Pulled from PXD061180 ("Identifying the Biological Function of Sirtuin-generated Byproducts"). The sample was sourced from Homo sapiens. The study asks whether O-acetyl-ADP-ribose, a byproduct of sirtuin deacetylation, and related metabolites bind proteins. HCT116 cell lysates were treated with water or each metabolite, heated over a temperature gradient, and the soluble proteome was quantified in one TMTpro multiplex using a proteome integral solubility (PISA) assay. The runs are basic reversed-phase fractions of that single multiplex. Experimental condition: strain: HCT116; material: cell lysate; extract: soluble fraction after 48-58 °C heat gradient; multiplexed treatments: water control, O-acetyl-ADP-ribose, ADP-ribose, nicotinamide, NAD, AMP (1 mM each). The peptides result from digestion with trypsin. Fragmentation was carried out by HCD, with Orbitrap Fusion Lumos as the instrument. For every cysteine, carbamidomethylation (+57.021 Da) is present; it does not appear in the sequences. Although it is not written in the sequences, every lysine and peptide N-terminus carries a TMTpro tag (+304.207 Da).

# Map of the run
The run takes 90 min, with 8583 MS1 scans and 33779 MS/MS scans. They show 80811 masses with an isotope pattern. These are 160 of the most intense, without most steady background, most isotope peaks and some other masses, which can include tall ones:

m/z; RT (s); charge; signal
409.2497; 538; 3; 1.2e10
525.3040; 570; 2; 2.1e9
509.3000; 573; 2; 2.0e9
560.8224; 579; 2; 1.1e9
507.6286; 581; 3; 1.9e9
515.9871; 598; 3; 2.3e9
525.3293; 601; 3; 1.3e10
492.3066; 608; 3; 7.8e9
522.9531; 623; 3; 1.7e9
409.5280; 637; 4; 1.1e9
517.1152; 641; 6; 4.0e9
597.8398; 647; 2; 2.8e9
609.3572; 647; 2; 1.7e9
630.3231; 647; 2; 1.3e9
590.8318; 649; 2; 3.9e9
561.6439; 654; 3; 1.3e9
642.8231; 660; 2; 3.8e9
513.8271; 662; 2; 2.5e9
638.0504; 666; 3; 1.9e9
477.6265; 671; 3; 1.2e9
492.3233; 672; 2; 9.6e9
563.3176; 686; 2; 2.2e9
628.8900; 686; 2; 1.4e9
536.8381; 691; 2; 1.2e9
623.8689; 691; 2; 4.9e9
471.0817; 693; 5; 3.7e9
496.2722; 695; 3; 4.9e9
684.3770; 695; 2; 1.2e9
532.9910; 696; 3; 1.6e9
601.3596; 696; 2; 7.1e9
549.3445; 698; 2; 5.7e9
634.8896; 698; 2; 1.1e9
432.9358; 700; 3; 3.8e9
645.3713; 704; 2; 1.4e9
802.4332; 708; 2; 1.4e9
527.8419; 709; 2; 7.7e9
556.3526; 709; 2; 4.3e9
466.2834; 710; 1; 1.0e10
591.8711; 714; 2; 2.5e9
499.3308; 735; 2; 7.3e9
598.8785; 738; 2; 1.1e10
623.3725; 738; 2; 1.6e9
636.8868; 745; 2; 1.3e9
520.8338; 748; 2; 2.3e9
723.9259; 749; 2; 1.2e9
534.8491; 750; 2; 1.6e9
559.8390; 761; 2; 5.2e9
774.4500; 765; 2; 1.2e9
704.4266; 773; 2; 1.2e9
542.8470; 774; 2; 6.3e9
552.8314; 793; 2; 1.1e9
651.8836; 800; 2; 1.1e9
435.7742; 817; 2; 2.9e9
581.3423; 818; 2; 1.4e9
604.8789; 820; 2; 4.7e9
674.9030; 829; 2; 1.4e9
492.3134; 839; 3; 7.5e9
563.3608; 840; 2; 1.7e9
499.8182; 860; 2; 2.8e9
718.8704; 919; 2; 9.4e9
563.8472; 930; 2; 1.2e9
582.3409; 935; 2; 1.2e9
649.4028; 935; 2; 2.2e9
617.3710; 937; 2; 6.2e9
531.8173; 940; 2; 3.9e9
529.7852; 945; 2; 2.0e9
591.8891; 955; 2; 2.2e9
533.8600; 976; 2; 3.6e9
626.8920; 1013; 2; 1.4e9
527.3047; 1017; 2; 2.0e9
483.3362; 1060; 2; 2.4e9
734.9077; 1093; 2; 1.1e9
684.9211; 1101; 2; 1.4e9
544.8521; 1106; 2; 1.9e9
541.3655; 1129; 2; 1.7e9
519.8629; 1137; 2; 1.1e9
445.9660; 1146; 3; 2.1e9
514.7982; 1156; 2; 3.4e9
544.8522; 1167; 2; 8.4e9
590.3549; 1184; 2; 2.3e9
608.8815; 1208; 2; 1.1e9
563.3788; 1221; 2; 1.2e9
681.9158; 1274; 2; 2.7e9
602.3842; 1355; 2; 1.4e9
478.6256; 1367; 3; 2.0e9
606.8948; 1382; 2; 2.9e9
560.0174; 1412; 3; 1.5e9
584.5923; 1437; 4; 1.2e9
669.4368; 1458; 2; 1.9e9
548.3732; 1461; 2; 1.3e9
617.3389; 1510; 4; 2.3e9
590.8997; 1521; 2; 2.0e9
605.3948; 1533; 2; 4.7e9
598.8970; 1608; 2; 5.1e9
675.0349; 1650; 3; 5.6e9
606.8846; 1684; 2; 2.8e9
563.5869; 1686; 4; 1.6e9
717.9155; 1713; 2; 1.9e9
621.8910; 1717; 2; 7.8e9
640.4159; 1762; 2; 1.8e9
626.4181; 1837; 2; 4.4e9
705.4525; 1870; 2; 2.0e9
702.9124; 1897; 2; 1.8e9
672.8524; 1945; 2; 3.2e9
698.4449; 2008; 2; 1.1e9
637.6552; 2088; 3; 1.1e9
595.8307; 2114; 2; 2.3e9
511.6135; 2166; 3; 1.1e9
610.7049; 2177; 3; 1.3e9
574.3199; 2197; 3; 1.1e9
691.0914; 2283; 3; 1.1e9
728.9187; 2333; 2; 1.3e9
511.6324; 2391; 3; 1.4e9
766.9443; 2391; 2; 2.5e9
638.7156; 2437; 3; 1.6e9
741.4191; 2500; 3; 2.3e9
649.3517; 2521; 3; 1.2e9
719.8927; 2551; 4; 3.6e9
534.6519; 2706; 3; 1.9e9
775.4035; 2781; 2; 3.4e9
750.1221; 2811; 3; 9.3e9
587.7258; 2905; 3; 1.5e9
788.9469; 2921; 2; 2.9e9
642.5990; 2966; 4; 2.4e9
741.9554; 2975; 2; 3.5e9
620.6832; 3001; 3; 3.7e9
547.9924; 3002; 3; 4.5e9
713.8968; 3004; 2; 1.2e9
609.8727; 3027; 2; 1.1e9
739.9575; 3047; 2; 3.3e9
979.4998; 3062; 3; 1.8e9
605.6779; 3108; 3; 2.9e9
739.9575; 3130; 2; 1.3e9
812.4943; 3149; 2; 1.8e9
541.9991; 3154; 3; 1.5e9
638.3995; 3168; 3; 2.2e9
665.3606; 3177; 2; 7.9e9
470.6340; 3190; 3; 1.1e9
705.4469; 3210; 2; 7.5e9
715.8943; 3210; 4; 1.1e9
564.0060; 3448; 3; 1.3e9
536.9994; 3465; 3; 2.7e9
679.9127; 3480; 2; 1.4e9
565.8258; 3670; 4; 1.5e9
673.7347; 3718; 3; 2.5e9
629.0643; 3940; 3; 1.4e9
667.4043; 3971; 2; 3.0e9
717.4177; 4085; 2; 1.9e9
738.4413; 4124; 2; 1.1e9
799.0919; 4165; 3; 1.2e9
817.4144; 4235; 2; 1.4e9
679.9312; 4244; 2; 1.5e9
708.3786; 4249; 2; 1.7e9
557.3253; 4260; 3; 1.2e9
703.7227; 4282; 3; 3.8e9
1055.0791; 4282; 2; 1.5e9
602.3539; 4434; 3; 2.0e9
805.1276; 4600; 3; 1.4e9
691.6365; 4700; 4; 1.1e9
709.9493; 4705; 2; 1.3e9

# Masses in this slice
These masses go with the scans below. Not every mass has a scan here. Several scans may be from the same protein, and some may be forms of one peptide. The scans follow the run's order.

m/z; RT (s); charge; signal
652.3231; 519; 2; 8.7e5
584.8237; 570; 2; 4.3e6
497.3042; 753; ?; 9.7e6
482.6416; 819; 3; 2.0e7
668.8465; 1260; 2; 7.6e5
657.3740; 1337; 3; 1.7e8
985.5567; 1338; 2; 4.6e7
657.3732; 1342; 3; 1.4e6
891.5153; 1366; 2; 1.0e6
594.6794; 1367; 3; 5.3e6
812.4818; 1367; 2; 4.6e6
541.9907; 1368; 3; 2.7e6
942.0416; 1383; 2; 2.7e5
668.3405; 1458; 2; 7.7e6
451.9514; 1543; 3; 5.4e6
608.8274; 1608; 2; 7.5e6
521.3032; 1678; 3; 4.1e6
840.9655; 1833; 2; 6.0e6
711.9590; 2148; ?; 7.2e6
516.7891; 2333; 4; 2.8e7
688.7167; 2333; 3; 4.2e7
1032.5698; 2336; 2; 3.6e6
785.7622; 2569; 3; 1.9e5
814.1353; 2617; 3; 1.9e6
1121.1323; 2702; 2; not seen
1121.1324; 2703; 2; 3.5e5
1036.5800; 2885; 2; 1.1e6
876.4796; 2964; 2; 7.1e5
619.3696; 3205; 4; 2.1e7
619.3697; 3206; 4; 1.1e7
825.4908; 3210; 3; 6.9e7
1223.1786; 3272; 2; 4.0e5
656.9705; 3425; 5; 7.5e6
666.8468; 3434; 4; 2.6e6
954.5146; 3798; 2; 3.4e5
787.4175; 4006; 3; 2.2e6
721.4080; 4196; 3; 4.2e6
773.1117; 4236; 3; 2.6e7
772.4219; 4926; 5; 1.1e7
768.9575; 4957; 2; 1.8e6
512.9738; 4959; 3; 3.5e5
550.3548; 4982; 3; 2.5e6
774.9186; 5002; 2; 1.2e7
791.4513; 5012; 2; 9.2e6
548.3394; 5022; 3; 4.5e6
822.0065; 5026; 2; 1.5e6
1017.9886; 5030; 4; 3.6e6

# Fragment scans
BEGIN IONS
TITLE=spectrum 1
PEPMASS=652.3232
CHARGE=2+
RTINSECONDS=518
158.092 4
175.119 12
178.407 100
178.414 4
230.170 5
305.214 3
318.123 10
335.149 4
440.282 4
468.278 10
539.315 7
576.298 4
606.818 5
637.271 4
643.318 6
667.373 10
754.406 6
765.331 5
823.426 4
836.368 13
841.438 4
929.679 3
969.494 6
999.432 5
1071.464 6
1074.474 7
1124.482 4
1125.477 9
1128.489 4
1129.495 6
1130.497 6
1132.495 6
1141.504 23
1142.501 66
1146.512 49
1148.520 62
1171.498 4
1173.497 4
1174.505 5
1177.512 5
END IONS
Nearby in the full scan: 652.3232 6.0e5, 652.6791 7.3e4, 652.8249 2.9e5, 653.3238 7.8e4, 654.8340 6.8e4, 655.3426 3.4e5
Candidate peptides:
#1 YAQSSQCR, 99%
Protein: Protein MEMO1 (MEMO1, Q9Y316)
Marked peaks:
158.092  y1-NH3
175.119  y1
305.214  tag ion
318.123  y2-NH3
335.149  y2
440.282  a1
468.278  b1
539.315  b2
637.271  y5
643.318  p-H2O(2+)
667.373  b3
754.406  b4
765.331  y6
823.426  b5-H2O
836.368  y7
841.438  b5
969.494  b6

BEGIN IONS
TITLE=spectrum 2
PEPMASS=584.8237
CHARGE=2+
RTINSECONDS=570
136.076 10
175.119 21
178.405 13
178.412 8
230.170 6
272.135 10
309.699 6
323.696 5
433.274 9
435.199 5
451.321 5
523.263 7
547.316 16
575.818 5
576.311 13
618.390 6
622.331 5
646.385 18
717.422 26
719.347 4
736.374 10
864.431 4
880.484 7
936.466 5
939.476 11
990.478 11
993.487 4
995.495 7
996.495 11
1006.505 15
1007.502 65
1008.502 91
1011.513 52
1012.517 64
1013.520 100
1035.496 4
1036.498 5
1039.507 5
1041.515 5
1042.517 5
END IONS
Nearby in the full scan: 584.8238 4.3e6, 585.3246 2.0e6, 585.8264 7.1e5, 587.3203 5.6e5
Candidate peptides:
#1 QNVAYNR, 99%
Protein: Receptor-interacting serine/threonine-protein kinase 1 (RIPK1, Q13546)
Marked peaks:
136.076  Y immonium
175.119  y1
272.135  y2-NH3
433.274  b1
435.199  y3-NH3
523.263  y4
547.316  b2
575.818  p-H2O(2+)
576.311  p-NH3(2+)
618.390  a3
622.331  y5
646.385  b3
717.422  b4
719.347  y6-NH3
736.374  y6
880.484  b5

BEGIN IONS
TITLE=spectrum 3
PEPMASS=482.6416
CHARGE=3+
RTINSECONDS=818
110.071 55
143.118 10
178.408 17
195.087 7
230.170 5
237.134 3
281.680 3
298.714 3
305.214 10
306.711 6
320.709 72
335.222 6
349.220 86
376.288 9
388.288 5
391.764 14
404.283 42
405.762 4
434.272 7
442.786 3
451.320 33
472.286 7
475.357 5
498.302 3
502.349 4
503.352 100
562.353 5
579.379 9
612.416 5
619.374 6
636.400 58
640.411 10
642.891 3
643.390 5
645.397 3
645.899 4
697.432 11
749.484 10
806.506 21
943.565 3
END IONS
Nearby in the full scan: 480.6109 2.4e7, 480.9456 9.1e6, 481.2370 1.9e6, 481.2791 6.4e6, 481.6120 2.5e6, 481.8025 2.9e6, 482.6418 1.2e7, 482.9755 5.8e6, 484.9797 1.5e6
Candidate peptides:
#1 VVHVQQK, 98%
Protein: ATPase family AAA domain-containing protein 5 (ATAD5, Q96QE3)
Marked peaks:
110.071  H immonium
237.134  internal-VH
281.680  y2-NH3(2+)
305.214  tag ion
320.709  b3(2+)
376.288  a1
404.283  b1
434.272  b5(2+)
451.320  y1
472.286  y5(2+)
475.357  a2
498.302  b6(2+)
503.352  b2
562.353  y2-NH3
579.379  y2
612.416  a3
640.411  b3
806.506  y4
943.565  y5

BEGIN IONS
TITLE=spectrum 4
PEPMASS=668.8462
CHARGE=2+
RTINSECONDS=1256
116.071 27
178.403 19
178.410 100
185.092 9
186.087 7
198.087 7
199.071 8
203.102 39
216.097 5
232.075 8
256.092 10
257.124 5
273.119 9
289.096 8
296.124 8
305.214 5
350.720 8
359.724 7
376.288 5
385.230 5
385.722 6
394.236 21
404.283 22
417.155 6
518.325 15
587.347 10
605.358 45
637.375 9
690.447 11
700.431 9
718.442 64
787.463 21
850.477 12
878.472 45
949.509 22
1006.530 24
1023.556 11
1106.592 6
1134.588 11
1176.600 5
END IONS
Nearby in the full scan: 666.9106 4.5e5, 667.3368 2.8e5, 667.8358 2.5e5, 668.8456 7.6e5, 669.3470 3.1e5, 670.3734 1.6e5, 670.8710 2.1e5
Candidate peptides:
#1 VNSLCAGQSP, 99%
Protein: Nicotinate phosphoribosyltransferase (NAPRT, Q6XQN6)
Marked peaks:
116.071  y1
185.092  y2-H2O
186.087  internal-GQ
198.087  internal-QS-H2O
203.102  y2
216.097  internal-QS
232.075  internal-CA
257.124  internal-AGQ
273.119  internal-GQS
289.096  internal-CAG
305.214  tag ion
376.288  a1
404.283  b1
417.155  internal-CAGQ
518.325  b2
587.347  b3-H2O
605.358  b3
690.447  a4
700.431  b4-H2O
718.442  b4
850.477  a5
878.472  b5
949.509  b6
1006.530  b7
1106.592  a8
1134.588  b8

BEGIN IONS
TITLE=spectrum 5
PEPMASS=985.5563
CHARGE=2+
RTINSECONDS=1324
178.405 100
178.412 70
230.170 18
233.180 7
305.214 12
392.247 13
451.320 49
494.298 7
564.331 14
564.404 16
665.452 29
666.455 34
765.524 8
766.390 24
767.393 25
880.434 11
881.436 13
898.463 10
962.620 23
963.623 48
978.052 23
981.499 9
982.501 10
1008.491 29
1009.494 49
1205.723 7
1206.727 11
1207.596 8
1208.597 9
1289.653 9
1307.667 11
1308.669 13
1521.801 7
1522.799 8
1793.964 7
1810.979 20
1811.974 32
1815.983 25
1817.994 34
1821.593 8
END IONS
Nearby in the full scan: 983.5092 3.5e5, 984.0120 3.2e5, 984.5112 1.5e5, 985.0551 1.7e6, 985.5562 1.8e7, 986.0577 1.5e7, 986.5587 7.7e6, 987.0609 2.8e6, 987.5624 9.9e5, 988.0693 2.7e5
Candidate peptides:
#1 STASDNQPTVTIK, 99%
Protein: Endoplasmic reticulum chaperone BiP (HSPA5, P11021)
Marked peaks:
305.214  tag ion
392.247  b1
451.320  y1
564.331  b3
564.404  y2
665.452  y3
766.390  b5
880.434  b6
962.620  y6
1008.491  b7

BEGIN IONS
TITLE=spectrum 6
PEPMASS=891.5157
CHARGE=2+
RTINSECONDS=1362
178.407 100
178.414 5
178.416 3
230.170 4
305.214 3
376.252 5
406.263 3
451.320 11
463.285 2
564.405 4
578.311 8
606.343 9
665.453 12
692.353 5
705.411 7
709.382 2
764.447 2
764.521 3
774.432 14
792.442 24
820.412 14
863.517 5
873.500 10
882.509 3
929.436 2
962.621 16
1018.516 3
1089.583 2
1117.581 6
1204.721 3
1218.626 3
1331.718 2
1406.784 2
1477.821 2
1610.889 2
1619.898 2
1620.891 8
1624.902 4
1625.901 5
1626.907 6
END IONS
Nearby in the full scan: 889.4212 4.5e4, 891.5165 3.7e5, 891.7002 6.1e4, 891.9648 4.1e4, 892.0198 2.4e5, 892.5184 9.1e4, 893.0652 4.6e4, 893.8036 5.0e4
Compared with scan 5, this peptide measures about 188.08 Da lighter. Shared peaks include that scan's y1, y2, y3 and y6. Moved by the same mass: that scan's b3 to 376.252 (b1 here), b5 to 578.311 (b3 here), b6 to 692.353 (b4 here), b7 to 820.412 (b5 here).
Candidate peptides:
#1 ASDNQPTVTIK, 99%
Protein: Endoplasmic reticulum chaperone BiP (HSPA5, P11021)
Marked peaks:
305.214  tag ion
376.252  b1
451.320  y1
463.285  b2
564.405  y2
578.311  b3
665.453  y3
692.353  b4
764.521  y4
820.412  b5
882.509  p-H2O(2+)
962.621  y6
1018.516  b7
1089.583  a8
1117.581  b8
1204.721  y8
1218.626  b9
1331.718  b10
1406.784  y10

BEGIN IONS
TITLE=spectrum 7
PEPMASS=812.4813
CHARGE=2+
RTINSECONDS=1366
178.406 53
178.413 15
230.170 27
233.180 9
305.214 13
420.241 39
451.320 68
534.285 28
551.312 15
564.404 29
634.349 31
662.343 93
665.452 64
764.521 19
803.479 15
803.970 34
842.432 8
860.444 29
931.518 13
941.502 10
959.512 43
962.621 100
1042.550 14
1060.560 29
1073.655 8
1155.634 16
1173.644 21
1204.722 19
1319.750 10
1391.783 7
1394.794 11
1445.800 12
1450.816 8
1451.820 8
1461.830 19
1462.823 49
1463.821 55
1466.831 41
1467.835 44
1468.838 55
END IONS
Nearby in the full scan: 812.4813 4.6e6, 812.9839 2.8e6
Relative to scan 6, the neutral mass is about 158.07 Da lighter. The two peak together, so the shorter may have broken off the longer in the ion source. Recurring here: scan 6's y1, y2, y3, y4, y6 and y8. Shifted by that mass: scan 6's b3 to 420.241 (b1 here), b4 to 534.285 (b2 here), b5 to 662.343 (b3 here), b7 to 860.444 (b5 here), b8 to 959.512 (b6 here).
Candidate peptides:
#1 DNQPTVTIK, 99%
Protein: Endoplasmic reticulum chaperone BiP (HSPA5, P11021)
Marked peaks:
305.214  tag ion
420.241  b1
451.320  y1
534.285  b2
564.404  y2
634.349  a3
662.343  b3
665.452  y3
764.521  y4
803.479  p-H2O(2+)
803.970  p-NH3(2+)
842.432  b5-H2O
860.444  b5
931.518  a6
941.502  b6-H2O
959.512  b6
962.621  y6
1042.550  b7-H2O
1060.560  b7
1073.655  y7-NH3
1155.634  b8-H2O
1173.644  b8
1204.722  y8

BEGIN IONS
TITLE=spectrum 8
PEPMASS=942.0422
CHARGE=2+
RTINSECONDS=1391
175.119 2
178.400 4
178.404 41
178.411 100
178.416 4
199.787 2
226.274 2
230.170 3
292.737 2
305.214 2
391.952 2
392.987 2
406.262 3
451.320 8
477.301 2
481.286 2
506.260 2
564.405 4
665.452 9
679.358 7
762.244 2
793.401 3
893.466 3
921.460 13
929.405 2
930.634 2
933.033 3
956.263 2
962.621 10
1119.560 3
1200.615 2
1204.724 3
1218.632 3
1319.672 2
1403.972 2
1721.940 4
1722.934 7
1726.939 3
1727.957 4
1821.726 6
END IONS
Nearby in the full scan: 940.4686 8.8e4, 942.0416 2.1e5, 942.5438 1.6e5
Against scan 5, this peptide measures about 87.03 Da lighter. Recurring here: that scan's y1, y2, y3 and y6. Shifted by that mass: scan 5's b3 to 477.301 (b2 here), b5 to 679.358 (b4 here), b6 to 793.401 (b5 here), b7 to 921.460 (b6 here).
Candidate peptides:
#1 TASDNQPTVTIK, 99%
Protein: Endoplasmic reticulum chaperone BiP (HSPA5, P11021)
Marked peaks:
305.214  tag ion
406.262  b1
451.320  y1
477.301  b2
564.405  y2
665.452  y3
679.358  b4
793.401  b5
893.466  a6
921.460  b6
933.033  p-H2O(2+)
962.621  y6
1119.560  b8
1200.615  b9-H2O
1204.724  y8
1218.632  b9
1319.672  b10

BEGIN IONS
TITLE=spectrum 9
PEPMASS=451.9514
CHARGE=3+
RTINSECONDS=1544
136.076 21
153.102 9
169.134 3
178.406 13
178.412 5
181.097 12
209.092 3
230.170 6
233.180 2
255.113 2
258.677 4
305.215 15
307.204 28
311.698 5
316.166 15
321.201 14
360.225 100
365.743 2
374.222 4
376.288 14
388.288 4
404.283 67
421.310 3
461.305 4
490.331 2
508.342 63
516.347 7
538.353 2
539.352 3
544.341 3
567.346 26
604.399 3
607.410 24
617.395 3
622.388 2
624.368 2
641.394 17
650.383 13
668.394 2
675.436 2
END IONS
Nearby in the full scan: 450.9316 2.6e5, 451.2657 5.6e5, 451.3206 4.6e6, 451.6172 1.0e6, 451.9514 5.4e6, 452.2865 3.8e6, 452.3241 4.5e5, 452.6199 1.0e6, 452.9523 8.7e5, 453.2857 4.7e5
Candidate peptides:
#1 VYT(-h2o)PVGK, 80%
#2 none of these, 20%
Protein: Puromycin-sensitive aminopeptidase (NPEPPS, P55786) (or a close relative), if the peptide is right
Marked peaks:
136.076  Y immonium
153.102  internal-T(-h2o)P-CO
181.097  internal-T(-h2o)P
305.215  tag ion
376.288  a1
404.283  b1
490.331  y2-H2O
508.342  y2
539.352  a2
567.346  b2
607.410  y3
622.388  a3
650.383  b3

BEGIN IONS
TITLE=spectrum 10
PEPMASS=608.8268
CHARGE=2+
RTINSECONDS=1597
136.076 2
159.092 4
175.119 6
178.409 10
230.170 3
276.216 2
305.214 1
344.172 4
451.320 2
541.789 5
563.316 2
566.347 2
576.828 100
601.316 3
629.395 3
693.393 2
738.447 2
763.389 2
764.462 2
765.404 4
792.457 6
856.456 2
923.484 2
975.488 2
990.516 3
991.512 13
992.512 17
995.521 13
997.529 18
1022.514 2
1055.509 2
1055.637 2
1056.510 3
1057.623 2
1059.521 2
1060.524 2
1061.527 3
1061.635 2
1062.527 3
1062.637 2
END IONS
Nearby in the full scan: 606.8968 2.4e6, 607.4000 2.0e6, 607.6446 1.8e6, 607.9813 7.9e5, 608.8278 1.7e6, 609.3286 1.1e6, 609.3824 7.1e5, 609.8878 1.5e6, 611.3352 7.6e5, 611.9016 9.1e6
Candidate peptides:
#1 M(ox)ALGYWR, 80%
#2 none of these, 20%
Protein: Nicotinate phosphoribosyltransferase (NAPRT, Q6XQN6), if the peptide is right
Marked peaks:
136.076  Y immonium
159.092  W immonium
175.119  y1
305.214  tag ion
344.172  y2-NH3
576.828  p-CH4SO(2+)
629.395  b4-CH4SO
693.393  b4
765.404  y6
792.457  b5-CH4SO
856.456  b5

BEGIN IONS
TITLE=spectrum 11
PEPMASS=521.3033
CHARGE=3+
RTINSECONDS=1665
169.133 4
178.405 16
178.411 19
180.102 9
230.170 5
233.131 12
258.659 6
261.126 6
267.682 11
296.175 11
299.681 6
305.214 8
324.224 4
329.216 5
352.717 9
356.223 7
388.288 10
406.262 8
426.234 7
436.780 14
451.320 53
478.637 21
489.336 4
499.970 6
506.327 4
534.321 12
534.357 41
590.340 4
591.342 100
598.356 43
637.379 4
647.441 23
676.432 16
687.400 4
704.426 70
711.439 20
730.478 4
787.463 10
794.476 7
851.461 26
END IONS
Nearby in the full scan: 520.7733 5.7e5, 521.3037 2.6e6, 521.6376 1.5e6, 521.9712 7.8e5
Candidate peptides:
#1 TQGLM(ox)IM(ox)K, 99%
Protein: Receptor-interacting serine/threonine-protein kinase 1 (RIPK1, Q13546)
Marked peaks:
233.131  internal-LM(ox)-CO
261.126  internal-LM(ox)
267.682  y2-CH4SO(2+)
299.681  y2(2+)
305.214  tag ion
324.224  y3-CH4SO(2+)
356.223  y3(2+)
406.262  b1
451.320  y1
499.970  p-CH4SO(3+)
506.327  a2
534.321  b2
534.357  y2-CH4SO
591.342  b3
598.356  y2
647.441  y3-CH4SO
676.432  a4
687.400  b4-NH3
704.426  b4
711.439  y3
787.463  b5-CH4SO
794.476  y4-CH4SO
851.461  b5

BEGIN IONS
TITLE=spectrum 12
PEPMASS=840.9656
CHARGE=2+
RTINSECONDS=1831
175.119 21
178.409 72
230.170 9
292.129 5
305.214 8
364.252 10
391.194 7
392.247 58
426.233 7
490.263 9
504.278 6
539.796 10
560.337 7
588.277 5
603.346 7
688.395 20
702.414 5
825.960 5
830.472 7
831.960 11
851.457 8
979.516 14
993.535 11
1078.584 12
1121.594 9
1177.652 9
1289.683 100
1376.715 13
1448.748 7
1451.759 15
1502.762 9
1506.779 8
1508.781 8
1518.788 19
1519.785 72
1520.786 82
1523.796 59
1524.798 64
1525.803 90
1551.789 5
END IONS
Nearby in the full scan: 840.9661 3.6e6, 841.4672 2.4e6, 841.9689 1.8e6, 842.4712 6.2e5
Candidate peptides:
#1 SPAQYQVVLSER, 99%
Protein: Nicotinate phosphoribosyltransferase (NAPRT, Q6XQN6)
Marked peaks:
175.119  y1
305.214  tag ion
364.252  a1
391.194  y3
392.247  b1
490.263  internal-YQVV
504.278  y4
560.337  b3
588.277  internal-PAQYQ
603.346  y5
688.395  b4
702.414  y6
830.472  y7
831.960  p-H2O(2+)
851.457  b5
979.516  b6
993.535  y8
1078.584  b7
1121.594  y9
1177.652  b8
1289.683  y11

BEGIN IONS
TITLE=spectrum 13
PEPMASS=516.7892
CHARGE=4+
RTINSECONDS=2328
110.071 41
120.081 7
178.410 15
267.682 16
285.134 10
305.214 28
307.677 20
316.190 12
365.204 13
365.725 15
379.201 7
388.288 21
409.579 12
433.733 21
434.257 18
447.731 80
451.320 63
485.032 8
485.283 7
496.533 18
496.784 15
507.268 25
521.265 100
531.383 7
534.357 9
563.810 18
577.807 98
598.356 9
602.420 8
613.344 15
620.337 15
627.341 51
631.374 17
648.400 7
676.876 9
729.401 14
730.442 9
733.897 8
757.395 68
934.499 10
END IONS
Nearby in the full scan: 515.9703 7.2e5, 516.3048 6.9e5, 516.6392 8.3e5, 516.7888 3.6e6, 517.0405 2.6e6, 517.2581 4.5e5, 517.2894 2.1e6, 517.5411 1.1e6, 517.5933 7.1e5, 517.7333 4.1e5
Candidate peptides:
#1 EWHHFLVVNM(ox)K, 99%
Protein: Phosphatidylethanolamine-binding protein 1 (PEBP1, P30086)
Marked peaks:
110.071  H immonium
120.081  F immonium
285.134  internal-HF
305.214  tag ion
379.201  b3(2+)
434.257  b1
447.731  b4(2+)
451.320  y1
521.265  b5(2+)
534.357  y2-CH4SO
577.807  b6(2+)
598.356  y2
620.337  b2
627.341  b7(2+)
648.400  y3-CH4SO
676.876  b8(2+)
729.401  a3
733.897  b9(2+)
757.395  b3

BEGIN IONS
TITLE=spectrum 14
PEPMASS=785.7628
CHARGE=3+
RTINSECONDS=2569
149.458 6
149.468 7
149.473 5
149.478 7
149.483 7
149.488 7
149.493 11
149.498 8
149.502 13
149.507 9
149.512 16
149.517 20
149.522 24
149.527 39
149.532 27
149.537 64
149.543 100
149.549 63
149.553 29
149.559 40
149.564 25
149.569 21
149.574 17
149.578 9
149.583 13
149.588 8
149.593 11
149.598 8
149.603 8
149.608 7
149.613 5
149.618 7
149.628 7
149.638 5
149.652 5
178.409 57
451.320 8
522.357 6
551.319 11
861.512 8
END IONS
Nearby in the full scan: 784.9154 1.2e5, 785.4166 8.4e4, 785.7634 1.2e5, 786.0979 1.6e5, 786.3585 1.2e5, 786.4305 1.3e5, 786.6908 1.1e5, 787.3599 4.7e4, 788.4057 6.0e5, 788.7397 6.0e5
Candidate peptides:
#1 M(ox)VPITISTSEDPNQAK, 55%
#2 none of these, 45%
Protein: Puromycin-sensitive aminopeptidase (NPEPPS, P55786), if the peptide is right
Marked peaks:
451.320  y1
522.357  y2
551.319  b2
861.512  y5

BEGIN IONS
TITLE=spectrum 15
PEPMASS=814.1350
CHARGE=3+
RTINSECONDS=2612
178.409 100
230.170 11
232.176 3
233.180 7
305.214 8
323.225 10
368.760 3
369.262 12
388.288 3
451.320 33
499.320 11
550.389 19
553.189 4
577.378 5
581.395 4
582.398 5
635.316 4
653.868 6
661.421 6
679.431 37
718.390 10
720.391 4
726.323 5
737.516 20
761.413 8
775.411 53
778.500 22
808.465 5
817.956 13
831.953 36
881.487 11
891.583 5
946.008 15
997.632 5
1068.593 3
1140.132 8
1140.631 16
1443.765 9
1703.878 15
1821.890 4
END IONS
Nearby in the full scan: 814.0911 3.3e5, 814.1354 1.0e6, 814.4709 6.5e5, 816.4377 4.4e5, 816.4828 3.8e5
Candidate peptides:
#1 KPYPDD(-h2o)ENLVEVK, 45%
#2 KPYPD(-h2o)DENLVEVK, 45%
Too few site-determining ions to place the modification firmly.
Protein: Puromycin-sensitive aminopeptidase (NPEPPS, P55786) (or a close relative)
Marked peaks (best match):
305.214  tag ion
369.262  b1(2+)
451.320  y1
499.320  b3(2+)
550.389  y2
553.189  internal-PDD(-h2o)EN
653.868  b6(2+)
661.421  y3-H2O
679.431  y3
718.390  b7(2+)
737.516  b1
775.411  b8(2+)
778.500  y4
808.465  p-NH3(3+)
831.953  b9(2+)
881.487  b10(2+)
891.583  y5
946.008  b11(2+)
997.632  b3
1443.765  y10
1703.878  y12

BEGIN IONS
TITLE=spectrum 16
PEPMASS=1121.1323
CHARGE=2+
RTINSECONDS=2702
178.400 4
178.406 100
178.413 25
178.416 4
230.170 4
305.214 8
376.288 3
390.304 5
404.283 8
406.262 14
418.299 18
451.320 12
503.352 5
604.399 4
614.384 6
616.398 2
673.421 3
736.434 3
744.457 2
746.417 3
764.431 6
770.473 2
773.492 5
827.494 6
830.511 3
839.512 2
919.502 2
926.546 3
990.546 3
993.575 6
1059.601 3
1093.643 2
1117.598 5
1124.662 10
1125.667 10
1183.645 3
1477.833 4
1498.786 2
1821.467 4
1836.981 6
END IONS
Candidate peptides:
#1 VVTCPQQPSLGGVYK, 99%
Protein: Nicotinate phosphoribosyltransferase (NAPRT, Q6XQN6)
Marked peaks:
305.214  tag ion
376.288  a1
404.283  b1
451.320  y1
503.352  b2
604.399  b3
614.384  y2
736.434  a4
746.417  b4-H2O
764.431  b4
770.473  y4
827.494  y5
919.502  y14(2+)
1117.598  b7
1124.662  y8
1125.667  y8+i
1477.833  y11

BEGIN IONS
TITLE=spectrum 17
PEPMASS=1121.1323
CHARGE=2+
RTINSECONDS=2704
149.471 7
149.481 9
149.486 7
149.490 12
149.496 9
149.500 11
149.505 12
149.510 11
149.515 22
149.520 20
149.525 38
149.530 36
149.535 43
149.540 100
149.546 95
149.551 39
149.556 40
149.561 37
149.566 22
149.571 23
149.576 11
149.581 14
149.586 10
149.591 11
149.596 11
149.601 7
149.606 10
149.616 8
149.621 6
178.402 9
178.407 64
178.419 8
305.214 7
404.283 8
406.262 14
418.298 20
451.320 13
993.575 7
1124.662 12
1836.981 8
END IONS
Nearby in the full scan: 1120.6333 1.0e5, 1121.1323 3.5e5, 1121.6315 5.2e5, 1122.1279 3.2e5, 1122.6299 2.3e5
Same precursor as scan 16 and at about the same time. Shared peaks include scan 16's b1, y1 and y8.
Candidate peptides:
#1 VVTCPQQPSLGGVYK, 55%
#2 none of these, 45%
Protein: Nicotinate phosphoribosyltransferase (NAPRT, Q6XQN6), if the peptide is right
Marked peaks:
305.214  tag ion
404.283  b1
451.320  y1
1124.662  y8

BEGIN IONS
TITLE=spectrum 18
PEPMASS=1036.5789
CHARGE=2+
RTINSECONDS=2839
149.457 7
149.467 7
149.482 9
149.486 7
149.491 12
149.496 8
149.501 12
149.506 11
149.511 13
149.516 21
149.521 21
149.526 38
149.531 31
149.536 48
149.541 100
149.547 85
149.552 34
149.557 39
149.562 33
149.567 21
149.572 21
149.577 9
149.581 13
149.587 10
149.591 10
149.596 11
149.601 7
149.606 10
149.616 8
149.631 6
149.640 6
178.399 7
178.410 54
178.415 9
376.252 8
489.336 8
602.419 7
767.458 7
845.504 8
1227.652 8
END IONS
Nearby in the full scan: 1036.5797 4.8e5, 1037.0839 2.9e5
Candidate peptides:
#1 ALIENPTFDSQTK, 65%
#2 none of these, 35%
Protein: DNA topoisomerase 2-alpha (TOP2A, P11388), if the peptide is right
Marked peaks:
376.252  b1
489.336  b2
602.419  b3
767.458  y4
845.504  b5
1227.652  y8

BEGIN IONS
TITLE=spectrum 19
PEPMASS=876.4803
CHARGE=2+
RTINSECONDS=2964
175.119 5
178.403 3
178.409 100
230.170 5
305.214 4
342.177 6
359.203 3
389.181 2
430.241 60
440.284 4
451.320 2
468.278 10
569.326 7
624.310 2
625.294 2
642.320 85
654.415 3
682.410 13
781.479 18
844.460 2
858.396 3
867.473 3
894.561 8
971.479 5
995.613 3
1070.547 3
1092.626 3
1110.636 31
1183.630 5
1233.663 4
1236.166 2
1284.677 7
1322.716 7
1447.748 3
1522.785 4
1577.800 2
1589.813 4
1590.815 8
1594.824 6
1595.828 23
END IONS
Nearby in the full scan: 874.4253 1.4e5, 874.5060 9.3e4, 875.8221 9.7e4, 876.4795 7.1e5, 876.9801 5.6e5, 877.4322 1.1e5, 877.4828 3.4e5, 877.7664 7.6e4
Candidate peptides:
#1 YTLVLTDPDAPSR, 99%
Protein: Phosphatidylethanolamine-binding protein 1 (PEBP1, P30086)
Marked peaks:
175.119  y1
305.214  tag ion
342.177  y3-NH3
359.203  y3
430.241  y4
440.284  a1
468.278  b1
569.326  b2
624.310  y6-H2O
625.294  y6-NH3
642.320  y6
654.415  a3
682.410  b3
781.479  b4
858.396  y8
867.473  p-H2O(2+)
894.561  b5
971.479  y9
995.613  b6
1070.547  y10
1092.626  b7-H2O
1110.636  b7
1183.630  y11
1284.677  y12
1322.716  b9

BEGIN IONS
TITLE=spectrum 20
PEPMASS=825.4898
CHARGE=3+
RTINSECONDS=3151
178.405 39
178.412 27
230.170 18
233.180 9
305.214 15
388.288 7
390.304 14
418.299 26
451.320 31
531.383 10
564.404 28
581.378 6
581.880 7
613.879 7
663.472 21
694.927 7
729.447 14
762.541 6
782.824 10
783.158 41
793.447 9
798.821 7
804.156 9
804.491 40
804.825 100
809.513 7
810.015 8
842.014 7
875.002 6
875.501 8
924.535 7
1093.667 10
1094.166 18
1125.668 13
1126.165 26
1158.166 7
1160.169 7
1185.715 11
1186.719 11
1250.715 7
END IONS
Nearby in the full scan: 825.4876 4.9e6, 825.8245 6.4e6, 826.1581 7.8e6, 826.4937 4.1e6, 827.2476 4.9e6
Candidate peptides:
#1 ILM(ox)DKPEM(ox)NVVLK, 99%
Protein: Puromycin-sensitive aminopeptidase (NPEPPS, P55786)
Marked peaks:
305.214  tag ion
390.304  a1
418.299  b1
451.320  y1
531.383  b2
564.404  y2
663.472  y3
729.447  b4-CH4SO
762.541  y4
793.447  b4
804.156  p-CH4SO(3+)
1185.715  y8-CH4SO
1186.719  y8-CH4SO+i

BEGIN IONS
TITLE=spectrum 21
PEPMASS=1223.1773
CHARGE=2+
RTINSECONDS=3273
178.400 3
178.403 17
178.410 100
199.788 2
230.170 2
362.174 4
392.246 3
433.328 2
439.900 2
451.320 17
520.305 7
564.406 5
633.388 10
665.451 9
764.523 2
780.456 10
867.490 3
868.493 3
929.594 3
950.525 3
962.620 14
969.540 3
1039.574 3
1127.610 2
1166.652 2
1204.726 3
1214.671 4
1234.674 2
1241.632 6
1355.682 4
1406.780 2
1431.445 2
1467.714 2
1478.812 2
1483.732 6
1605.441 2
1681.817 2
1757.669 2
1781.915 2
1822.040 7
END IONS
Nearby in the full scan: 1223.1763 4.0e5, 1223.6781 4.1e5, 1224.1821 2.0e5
Against scan 5, this peptide measures about 475.24 Da heavier. Recurring here: scan 5's b1, y1, y2, y3 and y6. Shifted by that mass: that scan's b3 to 1039.574 (b7 here), b5 to 1241.632 (b9 here), b6 to 1355.682 (b10 here), b7 to 1483.732 (b11 here).
Candidate peptides:
#1 SQIFSTASDNQPTVTIK, 99%
Protein: Endoplasmic reticulum chaperone BiP (HSPA5, P11021)
Marked peaks:
392.246  b1
451.320  y1
520.305  b2
564.406  y2
633.388  b3
665.451  y3
764.523  y4
780.456  b4
867.490  b5
868.493  b5+i
950.525  b6-H2O
962.620  y6
1039.574  b7
1204.726  y8
1214.671  p-NH3(2+)
1241.632  b9
1355.682  b10
1406.780  y10
1483.732  b11

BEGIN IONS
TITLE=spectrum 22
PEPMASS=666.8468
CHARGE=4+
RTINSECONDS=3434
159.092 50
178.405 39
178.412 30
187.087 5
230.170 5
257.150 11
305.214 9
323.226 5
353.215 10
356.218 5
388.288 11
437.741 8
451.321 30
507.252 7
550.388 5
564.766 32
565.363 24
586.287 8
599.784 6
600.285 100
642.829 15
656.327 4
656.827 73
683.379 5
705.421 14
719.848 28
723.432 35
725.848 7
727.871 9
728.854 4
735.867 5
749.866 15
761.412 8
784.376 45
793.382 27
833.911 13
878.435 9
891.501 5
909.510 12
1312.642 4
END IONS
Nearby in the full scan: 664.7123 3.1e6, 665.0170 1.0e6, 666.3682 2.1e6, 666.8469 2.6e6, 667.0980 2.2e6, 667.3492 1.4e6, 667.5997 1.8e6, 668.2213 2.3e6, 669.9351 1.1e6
Candidate peptides:
#1 QEQAHDDAIWSVAWGTNK, 99%
Protein: Superkiller complex protein 8 (SKIC8, Q9GZS3)
Marked peaks:
159.092  W immonium
305.214  tag ion
353.215  y4-H2O(2+)
451.321  y1
507.252  b6(2+)
564.766  b7(2+)
565.363  y2
600.285  b8(2+)
656.827  b9(2+)
705.421  y4-H2O
723.432  y4
749.866  b10(2+)
761.412  b4
784.376  b11-H2O(2+)
793.382  b11(2+)
833.911  b12-H2O(2+)
878.435  b13(2+)
891.501  y5-H2O
909.510  y5
1312.642  b9

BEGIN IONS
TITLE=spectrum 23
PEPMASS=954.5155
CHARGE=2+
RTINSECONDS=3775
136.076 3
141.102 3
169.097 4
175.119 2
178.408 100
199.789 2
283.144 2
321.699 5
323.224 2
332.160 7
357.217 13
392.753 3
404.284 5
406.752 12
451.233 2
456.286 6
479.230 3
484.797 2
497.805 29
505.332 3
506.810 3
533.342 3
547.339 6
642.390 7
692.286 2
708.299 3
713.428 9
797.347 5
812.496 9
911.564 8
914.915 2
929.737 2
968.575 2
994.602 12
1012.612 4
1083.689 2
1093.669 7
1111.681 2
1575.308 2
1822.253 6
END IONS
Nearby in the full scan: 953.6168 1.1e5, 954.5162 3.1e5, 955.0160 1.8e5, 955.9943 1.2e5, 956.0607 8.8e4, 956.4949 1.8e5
Candidate peptides:
#1 VTHAVVTVPAYFNDA, 99%
Protein: Endoplasmic reticulum chaperone BiP (HSPA5, P11021)
Marked peaks:
136.076  Y immonium
332.160  internal-PAY
404.284  b1
479.230  internal-PAYF
497.805  b7-H2O(2+)
505.332  b2
506.810  b7(2+)
547.339  b8-H2O(2+)
642.390  b3
708.299  internal-PAYFND
713.428  b4
797.347  y7
812.496  b5
911.564  b6
994.602  b7-H2O
1012.612  b7
1083.689  a8
1093.669  b8-H2O
1111.681  b8

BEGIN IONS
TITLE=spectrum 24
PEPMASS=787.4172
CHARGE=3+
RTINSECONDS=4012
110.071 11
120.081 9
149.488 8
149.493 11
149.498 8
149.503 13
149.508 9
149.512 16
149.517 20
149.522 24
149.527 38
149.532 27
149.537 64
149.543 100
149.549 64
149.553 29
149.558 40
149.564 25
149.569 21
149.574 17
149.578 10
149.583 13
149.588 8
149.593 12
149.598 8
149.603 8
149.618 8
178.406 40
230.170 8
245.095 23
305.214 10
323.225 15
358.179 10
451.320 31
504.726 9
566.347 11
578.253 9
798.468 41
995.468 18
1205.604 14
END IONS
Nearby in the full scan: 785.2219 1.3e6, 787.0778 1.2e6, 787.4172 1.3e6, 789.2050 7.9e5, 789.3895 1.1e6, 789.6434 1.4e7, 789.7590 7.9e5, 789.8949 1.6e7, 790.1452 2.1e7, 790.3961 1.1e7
Candidate peptides:
#1 LM(ox)DGEEPLPM(ox)LPSYK, 90%
Protein: DNA topoisomerase 2-alpha (TOP2A, P11388)
Marked peaks:
305.214  tag ion
451.320  y1
798.468  y4
995.468  b6
1205.604  b8

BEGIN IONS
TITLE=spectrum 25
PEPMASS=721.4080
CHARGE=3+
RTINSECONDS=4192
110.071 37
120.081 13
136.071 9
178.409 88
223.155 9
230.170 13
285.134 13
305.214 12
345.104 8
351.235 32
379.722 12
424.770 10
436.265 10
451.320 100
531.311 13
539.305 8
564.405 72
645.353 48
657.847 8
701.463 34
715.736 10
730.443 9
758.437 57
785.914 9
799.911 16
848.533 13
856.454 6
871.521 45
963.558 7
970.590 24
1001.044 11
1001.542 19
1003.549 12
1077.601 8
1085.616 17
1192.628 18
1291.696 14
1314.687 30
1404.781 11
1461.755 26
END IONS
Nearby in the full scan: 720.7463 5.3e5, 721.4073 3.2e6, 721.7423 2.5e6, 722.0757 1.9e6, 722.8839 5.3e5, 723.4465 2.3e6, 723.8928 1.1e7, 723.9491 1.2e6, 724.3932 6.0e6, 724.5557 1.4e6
Candidate peptides:
#1 PENILVDNDFHIK, 99%
Protein: Receptor-interacting serine/threonine-protein kinase 1 (RIPK1, Q13546)
Marked peaks:
110.071  H immonium
120.081  F immonium
285.134  internal-FH
305.214  tag ion
345.104  internal-DND
351.235  y3(2+)
424.770  y4(2+)
451.320  y1
531.311  b2
539.305  y6(2+)
564.405  y2
645.353  b3
701.463  y3
715.736  p-NH3(3+)
730.443  a4
758.437  b4
799.911  b11(2+)
848.533  y4
856.454  b12(2+)
871.521  b5
963.558  y5
970.590  b6
1077.601  y6
1085.616  b7
1192.628  y7
1291.696  y8
1314.687  b9
1404.781  y9
1461.755  b10

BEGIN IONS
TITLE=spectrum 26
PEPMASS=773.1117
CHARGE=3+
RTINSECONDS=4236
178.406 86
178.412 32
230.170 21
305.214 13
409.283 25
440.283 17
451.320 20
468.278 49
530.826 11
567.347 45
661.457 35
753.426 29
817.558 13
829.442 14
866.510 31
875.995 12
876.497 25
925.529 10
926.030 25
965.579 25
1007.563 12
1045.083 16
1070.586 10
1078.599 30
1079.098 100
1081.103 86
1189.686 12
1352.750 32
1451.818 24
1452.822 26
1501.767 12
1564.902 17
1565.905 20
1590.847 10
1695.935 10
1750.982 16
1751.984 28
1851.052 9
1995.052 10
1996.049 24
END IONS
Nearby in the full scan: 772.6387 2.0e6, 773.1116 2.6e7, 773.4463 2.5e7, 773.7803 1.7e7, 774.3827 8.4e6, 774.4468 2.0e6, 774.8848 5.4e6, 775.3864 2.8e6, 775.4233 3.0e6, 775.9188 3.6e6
Candidate peptides:
#1 YVWLVYEQDRPLK, 99%
Protein: Phosphatidylethanolamine-binding protein 1 (PEBP1, P30086)
Marked peaks:
305.214  tag ion
409.283  y4(2+)
440.283  a1
451.320  y1
468.278  b1
530.826  y6(2+)
567.347  b2
661.457  y3
753.426  b3
817.558  y4
866.510  b4
875.995  y11(2+)
876.497  y11(2+)+i
925.529  y12(2+)
965.579  b5
1189.686  y7
1352.750  y8
1451.818  y9
1452.822  y9+i
1564.902  y10
1565.905  y10+i
1750.982  y11
1751.984  y11+i

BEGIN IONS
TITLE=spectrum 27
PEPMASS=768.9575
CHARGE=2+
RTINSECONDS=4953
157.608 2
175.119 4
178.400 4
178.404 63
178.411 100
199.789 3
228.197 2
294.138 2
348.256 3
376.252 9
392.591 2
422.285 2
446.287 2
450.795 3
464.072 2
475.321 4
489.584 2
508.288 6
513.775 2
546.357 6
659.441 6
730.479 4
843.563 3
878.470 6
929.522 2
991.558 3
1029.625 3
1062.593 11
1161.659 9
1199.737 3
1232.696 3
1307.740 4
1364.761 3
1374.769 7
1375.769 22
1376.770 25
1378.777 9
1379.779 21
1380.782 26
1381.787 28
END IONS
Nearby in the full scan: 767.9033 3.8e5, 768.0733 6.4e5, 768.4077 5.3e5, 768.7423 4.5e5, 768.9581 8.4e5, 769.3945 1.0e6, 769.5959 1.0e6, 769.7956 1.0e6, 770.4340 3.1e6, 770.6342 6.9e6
Candidate peptides:
#1 AVALALGELGYR, 99%
Protein: Nicotinate phosphoribosyltransferase (NAPRT, Q6XQN6)
Marked peaks:
175.119  y1
348.256  a1
376.252  b1
475.321  b2
508.288  y4
546.357  b3
659.441  b4
730.479  b5
843.563  b6
878.470  y8
991.558  y9
1029.625  b8
1062.593  y10
1161.659  y11
1199.737  b10

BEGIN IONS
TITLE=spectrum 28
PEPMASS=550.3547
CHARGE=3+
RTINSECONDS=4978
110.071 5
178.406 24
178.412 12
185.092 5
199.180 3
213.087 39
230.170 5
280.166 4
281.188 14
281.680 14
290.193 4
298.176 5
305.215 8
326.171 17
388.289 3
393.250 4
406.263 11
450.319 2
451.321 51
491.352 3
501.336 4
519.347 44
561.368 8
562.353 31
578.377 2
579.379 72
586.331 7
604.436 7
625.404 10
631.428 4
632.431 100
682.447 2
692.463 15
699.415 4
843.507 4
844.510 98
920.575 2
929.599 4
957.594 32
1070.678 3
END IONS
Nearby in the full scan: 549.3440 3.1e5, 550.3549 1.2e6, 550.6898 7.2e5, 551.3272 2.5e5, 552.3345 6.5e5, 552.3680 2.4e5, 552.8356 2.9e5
Candidate peptides:
#1 TLLPDLIQK, 99%
Protein: Puromycin-sensitive aminopeptidase (NPEPPS, P55786)
Marked peaks:
185.092  internal-PD-CO
213.087  internal-PD
281.680  y2-NH3(2+)
290.193  y2(2+)
305.215  tag ion
326.171  internal-LPD
406.263  b1
451.321  y1
491.352  a2
501.336  b2-H2O
519.347  b2
561.368  y2-H2O
562.353  y2-NH3
579.379  y2
604.436  a3
632.431  b3
692.463  y3
844.510  b5
920.575  y5
929.599  a6
957.594  b6
1070.678  b7

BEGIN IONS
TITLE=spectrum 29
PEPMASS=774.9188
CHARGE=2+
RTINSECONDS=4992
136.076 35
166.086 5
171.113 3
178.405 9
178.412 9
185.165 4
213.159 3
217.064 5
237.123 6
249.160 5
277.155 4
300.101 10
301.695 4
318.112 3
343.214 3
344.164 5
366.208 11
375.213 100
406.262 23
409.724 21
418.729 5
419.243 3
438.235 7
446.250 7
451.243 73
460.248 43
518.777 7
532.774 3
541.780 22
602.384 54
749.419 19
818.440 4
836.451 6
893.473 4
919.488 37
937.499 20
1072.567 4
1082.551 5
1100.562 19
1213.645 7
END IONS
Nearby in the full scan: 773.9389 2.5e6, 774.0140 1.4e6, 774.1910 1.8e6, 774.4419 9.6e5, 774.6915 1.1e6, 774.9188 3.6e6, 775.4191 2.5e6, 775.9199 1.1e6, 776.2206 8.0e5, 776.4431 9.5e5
Candidate peptides:
#1 TPVM(ox)STYLVAF, 99%
Protein: Puromycin-sensitive aminopeptidase (NPEPPS, P55786)
Marked peaks:
136.076  Y immonium
166.086  y1
237.123  y2
344.164  internal-PVM(ox)
406.262  b1
602.384  b3
749.419  b4
818.440  b5-H2O
836.451  b5
919.488  b6-H2O
937.499  b6
1072.567  a7
1082.551  b7-H2O
1100.562  b7
1213.645  b8

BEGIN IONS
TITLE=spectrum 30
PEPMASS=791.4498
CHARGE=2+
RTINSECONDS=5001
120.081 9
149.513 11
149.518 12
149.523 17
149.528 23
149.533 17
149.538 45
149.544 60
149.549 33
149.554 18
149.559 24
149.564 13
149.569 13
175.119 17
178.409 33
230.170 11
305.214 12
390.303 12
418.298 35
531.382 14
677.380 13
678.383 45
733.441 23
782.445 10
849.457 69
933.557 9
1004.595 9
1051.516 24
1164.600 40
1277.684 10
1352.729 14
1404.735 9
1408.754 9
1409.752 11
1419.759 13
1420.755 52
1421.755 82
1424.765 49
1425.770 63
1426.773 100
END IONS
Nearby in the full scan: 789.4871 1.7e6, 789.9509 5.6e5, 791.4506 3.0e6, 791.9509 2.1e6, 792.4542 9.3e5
Candidate peptides:
#1 LLSDLSAFGGAAR, 99%
Protein: BLOC-2 complex member HPS6 (HPS6, Q86YV9)
Marked peaks:
120.081  F immonium
175.119  y1
305.214  tag ion
390.303  a1
418.298  b1
531.382  b2
733.441  b4
782.445  p-H2O(2+)
849.457  y9
933.557  b6
1004.595  b7
1051.516  y11
1164.600  y12

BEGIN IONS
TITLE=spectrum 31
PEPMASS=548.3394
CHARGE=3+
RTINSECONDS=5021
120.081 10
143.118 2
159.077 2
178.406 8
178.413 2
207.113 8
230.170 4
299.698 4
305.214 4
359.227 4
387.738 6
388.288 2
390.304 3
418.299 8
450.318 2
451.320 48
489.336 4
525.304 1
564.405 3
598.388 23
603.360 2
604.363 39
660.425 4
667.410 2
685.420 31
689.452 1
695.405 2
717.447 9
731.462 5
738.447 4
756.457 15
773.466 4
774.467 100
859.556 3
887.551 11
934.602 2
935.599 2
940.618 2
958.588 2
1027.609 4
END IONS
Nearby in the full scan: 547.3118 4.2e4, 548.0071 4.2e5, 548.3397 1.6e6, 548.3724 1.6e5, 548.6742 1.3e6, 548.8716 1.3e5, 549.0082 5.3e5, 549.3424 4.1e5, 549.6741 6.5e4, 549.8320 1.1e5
Candidate peptides:
#1 IADLGLASFK, 99%
Protein: Receptor-interacting serine/threonine-protein kinase 1 (RIPK1, Q13546)
Marked peaks:
120.081  F immonium
159.077  internal-AS
299.698  y2(2+)
305.214  tag ion
390.304  a1
418.299  b1
451.320  y1
489.336  b2
598.388  y2
604.363  b3
667.410  y3-H2O
685.420  y3
689.452  a4
717.447  b4
738.447  y4-H2O
756.457  y4
774.467  b5
859.556  a6
887.551  b6
958.588  b7
1027.609  b8-H2O

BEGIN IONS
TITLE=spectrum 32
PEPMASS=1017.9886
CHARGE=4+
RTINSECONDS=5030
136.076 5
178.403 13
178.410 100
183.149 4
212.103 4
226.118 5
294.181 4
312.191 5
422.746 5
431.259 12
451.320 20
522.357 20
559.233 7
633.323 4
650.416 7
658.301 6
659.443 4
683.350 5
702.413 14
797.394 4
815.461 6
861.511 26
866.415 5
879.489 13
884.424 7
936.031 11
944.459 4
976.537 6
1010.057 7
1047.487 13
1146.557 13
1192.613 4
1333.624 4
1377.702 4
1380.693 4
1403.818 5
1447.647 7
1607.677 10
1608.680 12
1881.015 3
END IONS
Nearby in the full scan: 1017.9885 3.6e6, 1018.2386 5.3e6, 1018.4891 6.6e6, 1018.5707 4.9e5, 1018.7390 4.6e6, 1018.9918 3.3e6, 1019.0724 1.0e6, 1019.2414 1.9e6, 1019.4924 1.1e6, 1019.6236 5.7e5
Candidate peptides:
#1 FCAGGSYVGEDCPQWM(ox)VPITISTSEDPNQAK, 90%
Protein: Puromycin-sensitive aminopeptidase (NPEPPS, P55786)
Marked peaks:
136.076  Y immonium
212.103  internal-PN
226.118  internal-PQ
294.181  internal-PIT-H2O
312.191  internal-PIT
422.746  y5-NH3(2+)
431.259  y5(2+)
451.320  y1
522.357  y2
559.233  internal-PQWM(ox)
650.416  y3
658.301  internal-PQWM(ox)V
683.350  b3
797.394  b5
861.511  y5
866.415  b6-H2O
884.424  b6
976.537  y6
1047.487  b7
1146.557  b8
1192.613  y8
1380.693  y10
1447.647  b11
1607.677  b12
1608.680  b12+i

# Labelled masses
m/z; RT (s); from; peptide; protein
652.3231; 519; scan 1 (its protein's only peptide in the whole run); YAQSSQCR; MEMO1 (rests on one peptide)
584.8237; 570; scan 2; QNVAYNR; RIPK1
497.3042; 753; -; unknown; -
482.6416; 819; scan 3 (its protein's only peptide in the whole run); VVHVQQK; ATAD5 (rests on one peptide)
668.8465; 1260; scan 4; VNSLCAGQSP; NAPRT
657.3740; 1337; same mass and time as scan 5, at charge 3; STASDNQPTVTIK; HSPA5
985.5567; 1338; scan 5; STASDNQPTVTIK; HSPA5
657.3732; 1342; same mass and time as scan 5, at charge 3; STASDNQPTVTIK; HSPA5
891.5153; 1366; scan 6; ASDNQPTVTIK; HSPA5
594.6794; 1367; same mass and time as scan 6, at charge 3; ASDNQPTVTIK; HSPA5
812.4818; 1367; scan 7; DNQPTVTIK; HSPA5
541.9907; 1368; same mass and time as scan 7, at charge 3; DNQPTVTIK; HSPA5
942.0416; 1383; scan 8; TASDNQPTVTIK; HSPA5
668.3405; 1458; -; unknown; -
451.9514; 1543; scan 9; VYT(-h2o)PVGK (uncertain); NPEPPS (or a close relative), if the peptide is right
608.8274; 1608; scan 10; M(ox)ALGYWR (uncertain); NAPRT, if the peptide is right
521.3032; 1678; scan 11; TQGLM(ox)IM(ox)K; RIPK1
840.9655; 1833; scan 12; SPAQYQVVLSER; NAPRT
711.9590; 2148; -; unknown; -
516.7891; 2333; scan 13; EWHHFLVVNM(ox)K; PEBP1
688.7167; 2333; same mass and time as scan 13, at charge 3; EWHHFLVVNM(ox)K; PEBP1
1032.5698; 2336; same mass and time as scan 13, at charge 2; EWHHFLVVNM(ox)K; PEBP1
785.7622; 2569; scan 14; M(ox)VPITISTSEDPNQAK (uncertain); NPEPPS, if the peptide is right
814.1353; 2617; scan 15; KPYPDD(-h2o)ENLVEVK (site uncertain); NPEPPS (or a close relative)
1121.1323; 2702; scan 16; VVTCPQQPSLGGVYK; NAPRT
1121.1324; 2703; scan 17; VVTCPQQPSLGGVYK (uncertain); NAPRT, if the peptide is right
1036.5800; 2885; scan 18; ALIENPTFDSQTK (uncertain); TOP2A, if the peptide is right
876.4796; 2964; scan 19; YTLVLTDPDAPSR; PEBP1
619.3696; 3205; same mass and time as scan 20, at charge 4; ILM(ox)DKPEM(ox)NVVLK; NPEPPS
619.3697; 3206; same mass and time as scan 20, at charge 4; ILM(ox)DKPEM(ox)NVVLK; NPEPPS
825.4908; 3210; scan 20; ILM(ox)DKPEM(ox)NVVLK; NPEPPS
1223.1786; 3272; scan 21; SQIFSTASDNQPTVTIK; HSPA5
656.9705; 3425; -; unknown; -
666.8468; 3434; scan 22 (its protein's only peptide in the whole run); QEQAHDDAIWSVAWGTNK; SKIC8 (rests on one peptide)
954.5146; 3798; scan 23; VTHAVVTVPAYFNDA; HSPA5
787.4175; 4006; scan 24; LM(ox)DGEEPLPM(ox)LPSYK; TOP2A
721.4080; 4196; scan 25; PENILVDNDFHIK; RIPK1
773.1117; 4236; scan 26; YVWLVYEQDRPLK; PEBP1
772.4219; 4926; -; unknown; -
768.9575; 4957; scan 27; AVALALGELGYR; NAPRT
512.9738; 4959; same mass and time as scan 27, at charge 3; AVALALGELGYR; NAPRT
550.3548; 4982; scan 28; TLLPDLIQK; NPEPPS
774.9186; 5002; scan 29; TPVM(ox)STYLVAF; NPEPPS
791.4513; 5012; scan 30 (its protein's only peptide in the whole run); LLSDLSAFGGAAR; HPS6 (rests on one peptide)
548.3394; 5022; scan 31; IADLGLASFK; RIPK1
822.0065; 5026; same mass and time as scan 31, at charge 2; IADLGLASFK; RIPK1
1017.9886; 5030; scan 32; FCAGGSYVGEDCPQWM(ox)VPITISTSEDPNQAK; NPEPPS

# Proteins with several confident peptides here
- Scans 2, 11, 25 and 31: 4 peptides of Receptor-interacting serine/threonine-protein kinase 1 (RIPK1, Q13546). These scans cover residues 38-45, 141-163 and 401-407 of its 671 residues.
- Scans 4, 12, 16 and 27: 4 peptides of Nicotinate phosphoribosyltransferase (NAPRT, Q6XQN6). These scans cover residues 302-313, 382-396, 513-524 and 529-538 of its 538 residues. Scans 10 and 17 may belong here too.
- Scans 5, 6, 7, 8, 21 and 23: 6 peptides of Endoplasmic reticulum chaperone BiP (HSPA5, P11021). These scans cover residues 165-179 and 448-464 of its 654 residues.
- Scans 13, 19 and 26: 3 peptides of Phosphatidylethanolamine-binding protein 1 (PEBP1, P30086). These scans cover residues 64-76, 83-93 and 120-132 of its 187 residues.
- Scans 15, 20, 28, 29 and 32: 5 peptides of Puromycin-sensitive aminopeptidase (NPEPPS, P55786). These scans cover residues 222-234, 238-248, 526-556, 559-571 and 786-794 of its 919 residues. 1 of the peptides could also come from a close relative. Scans 9 and 14 may belong here too.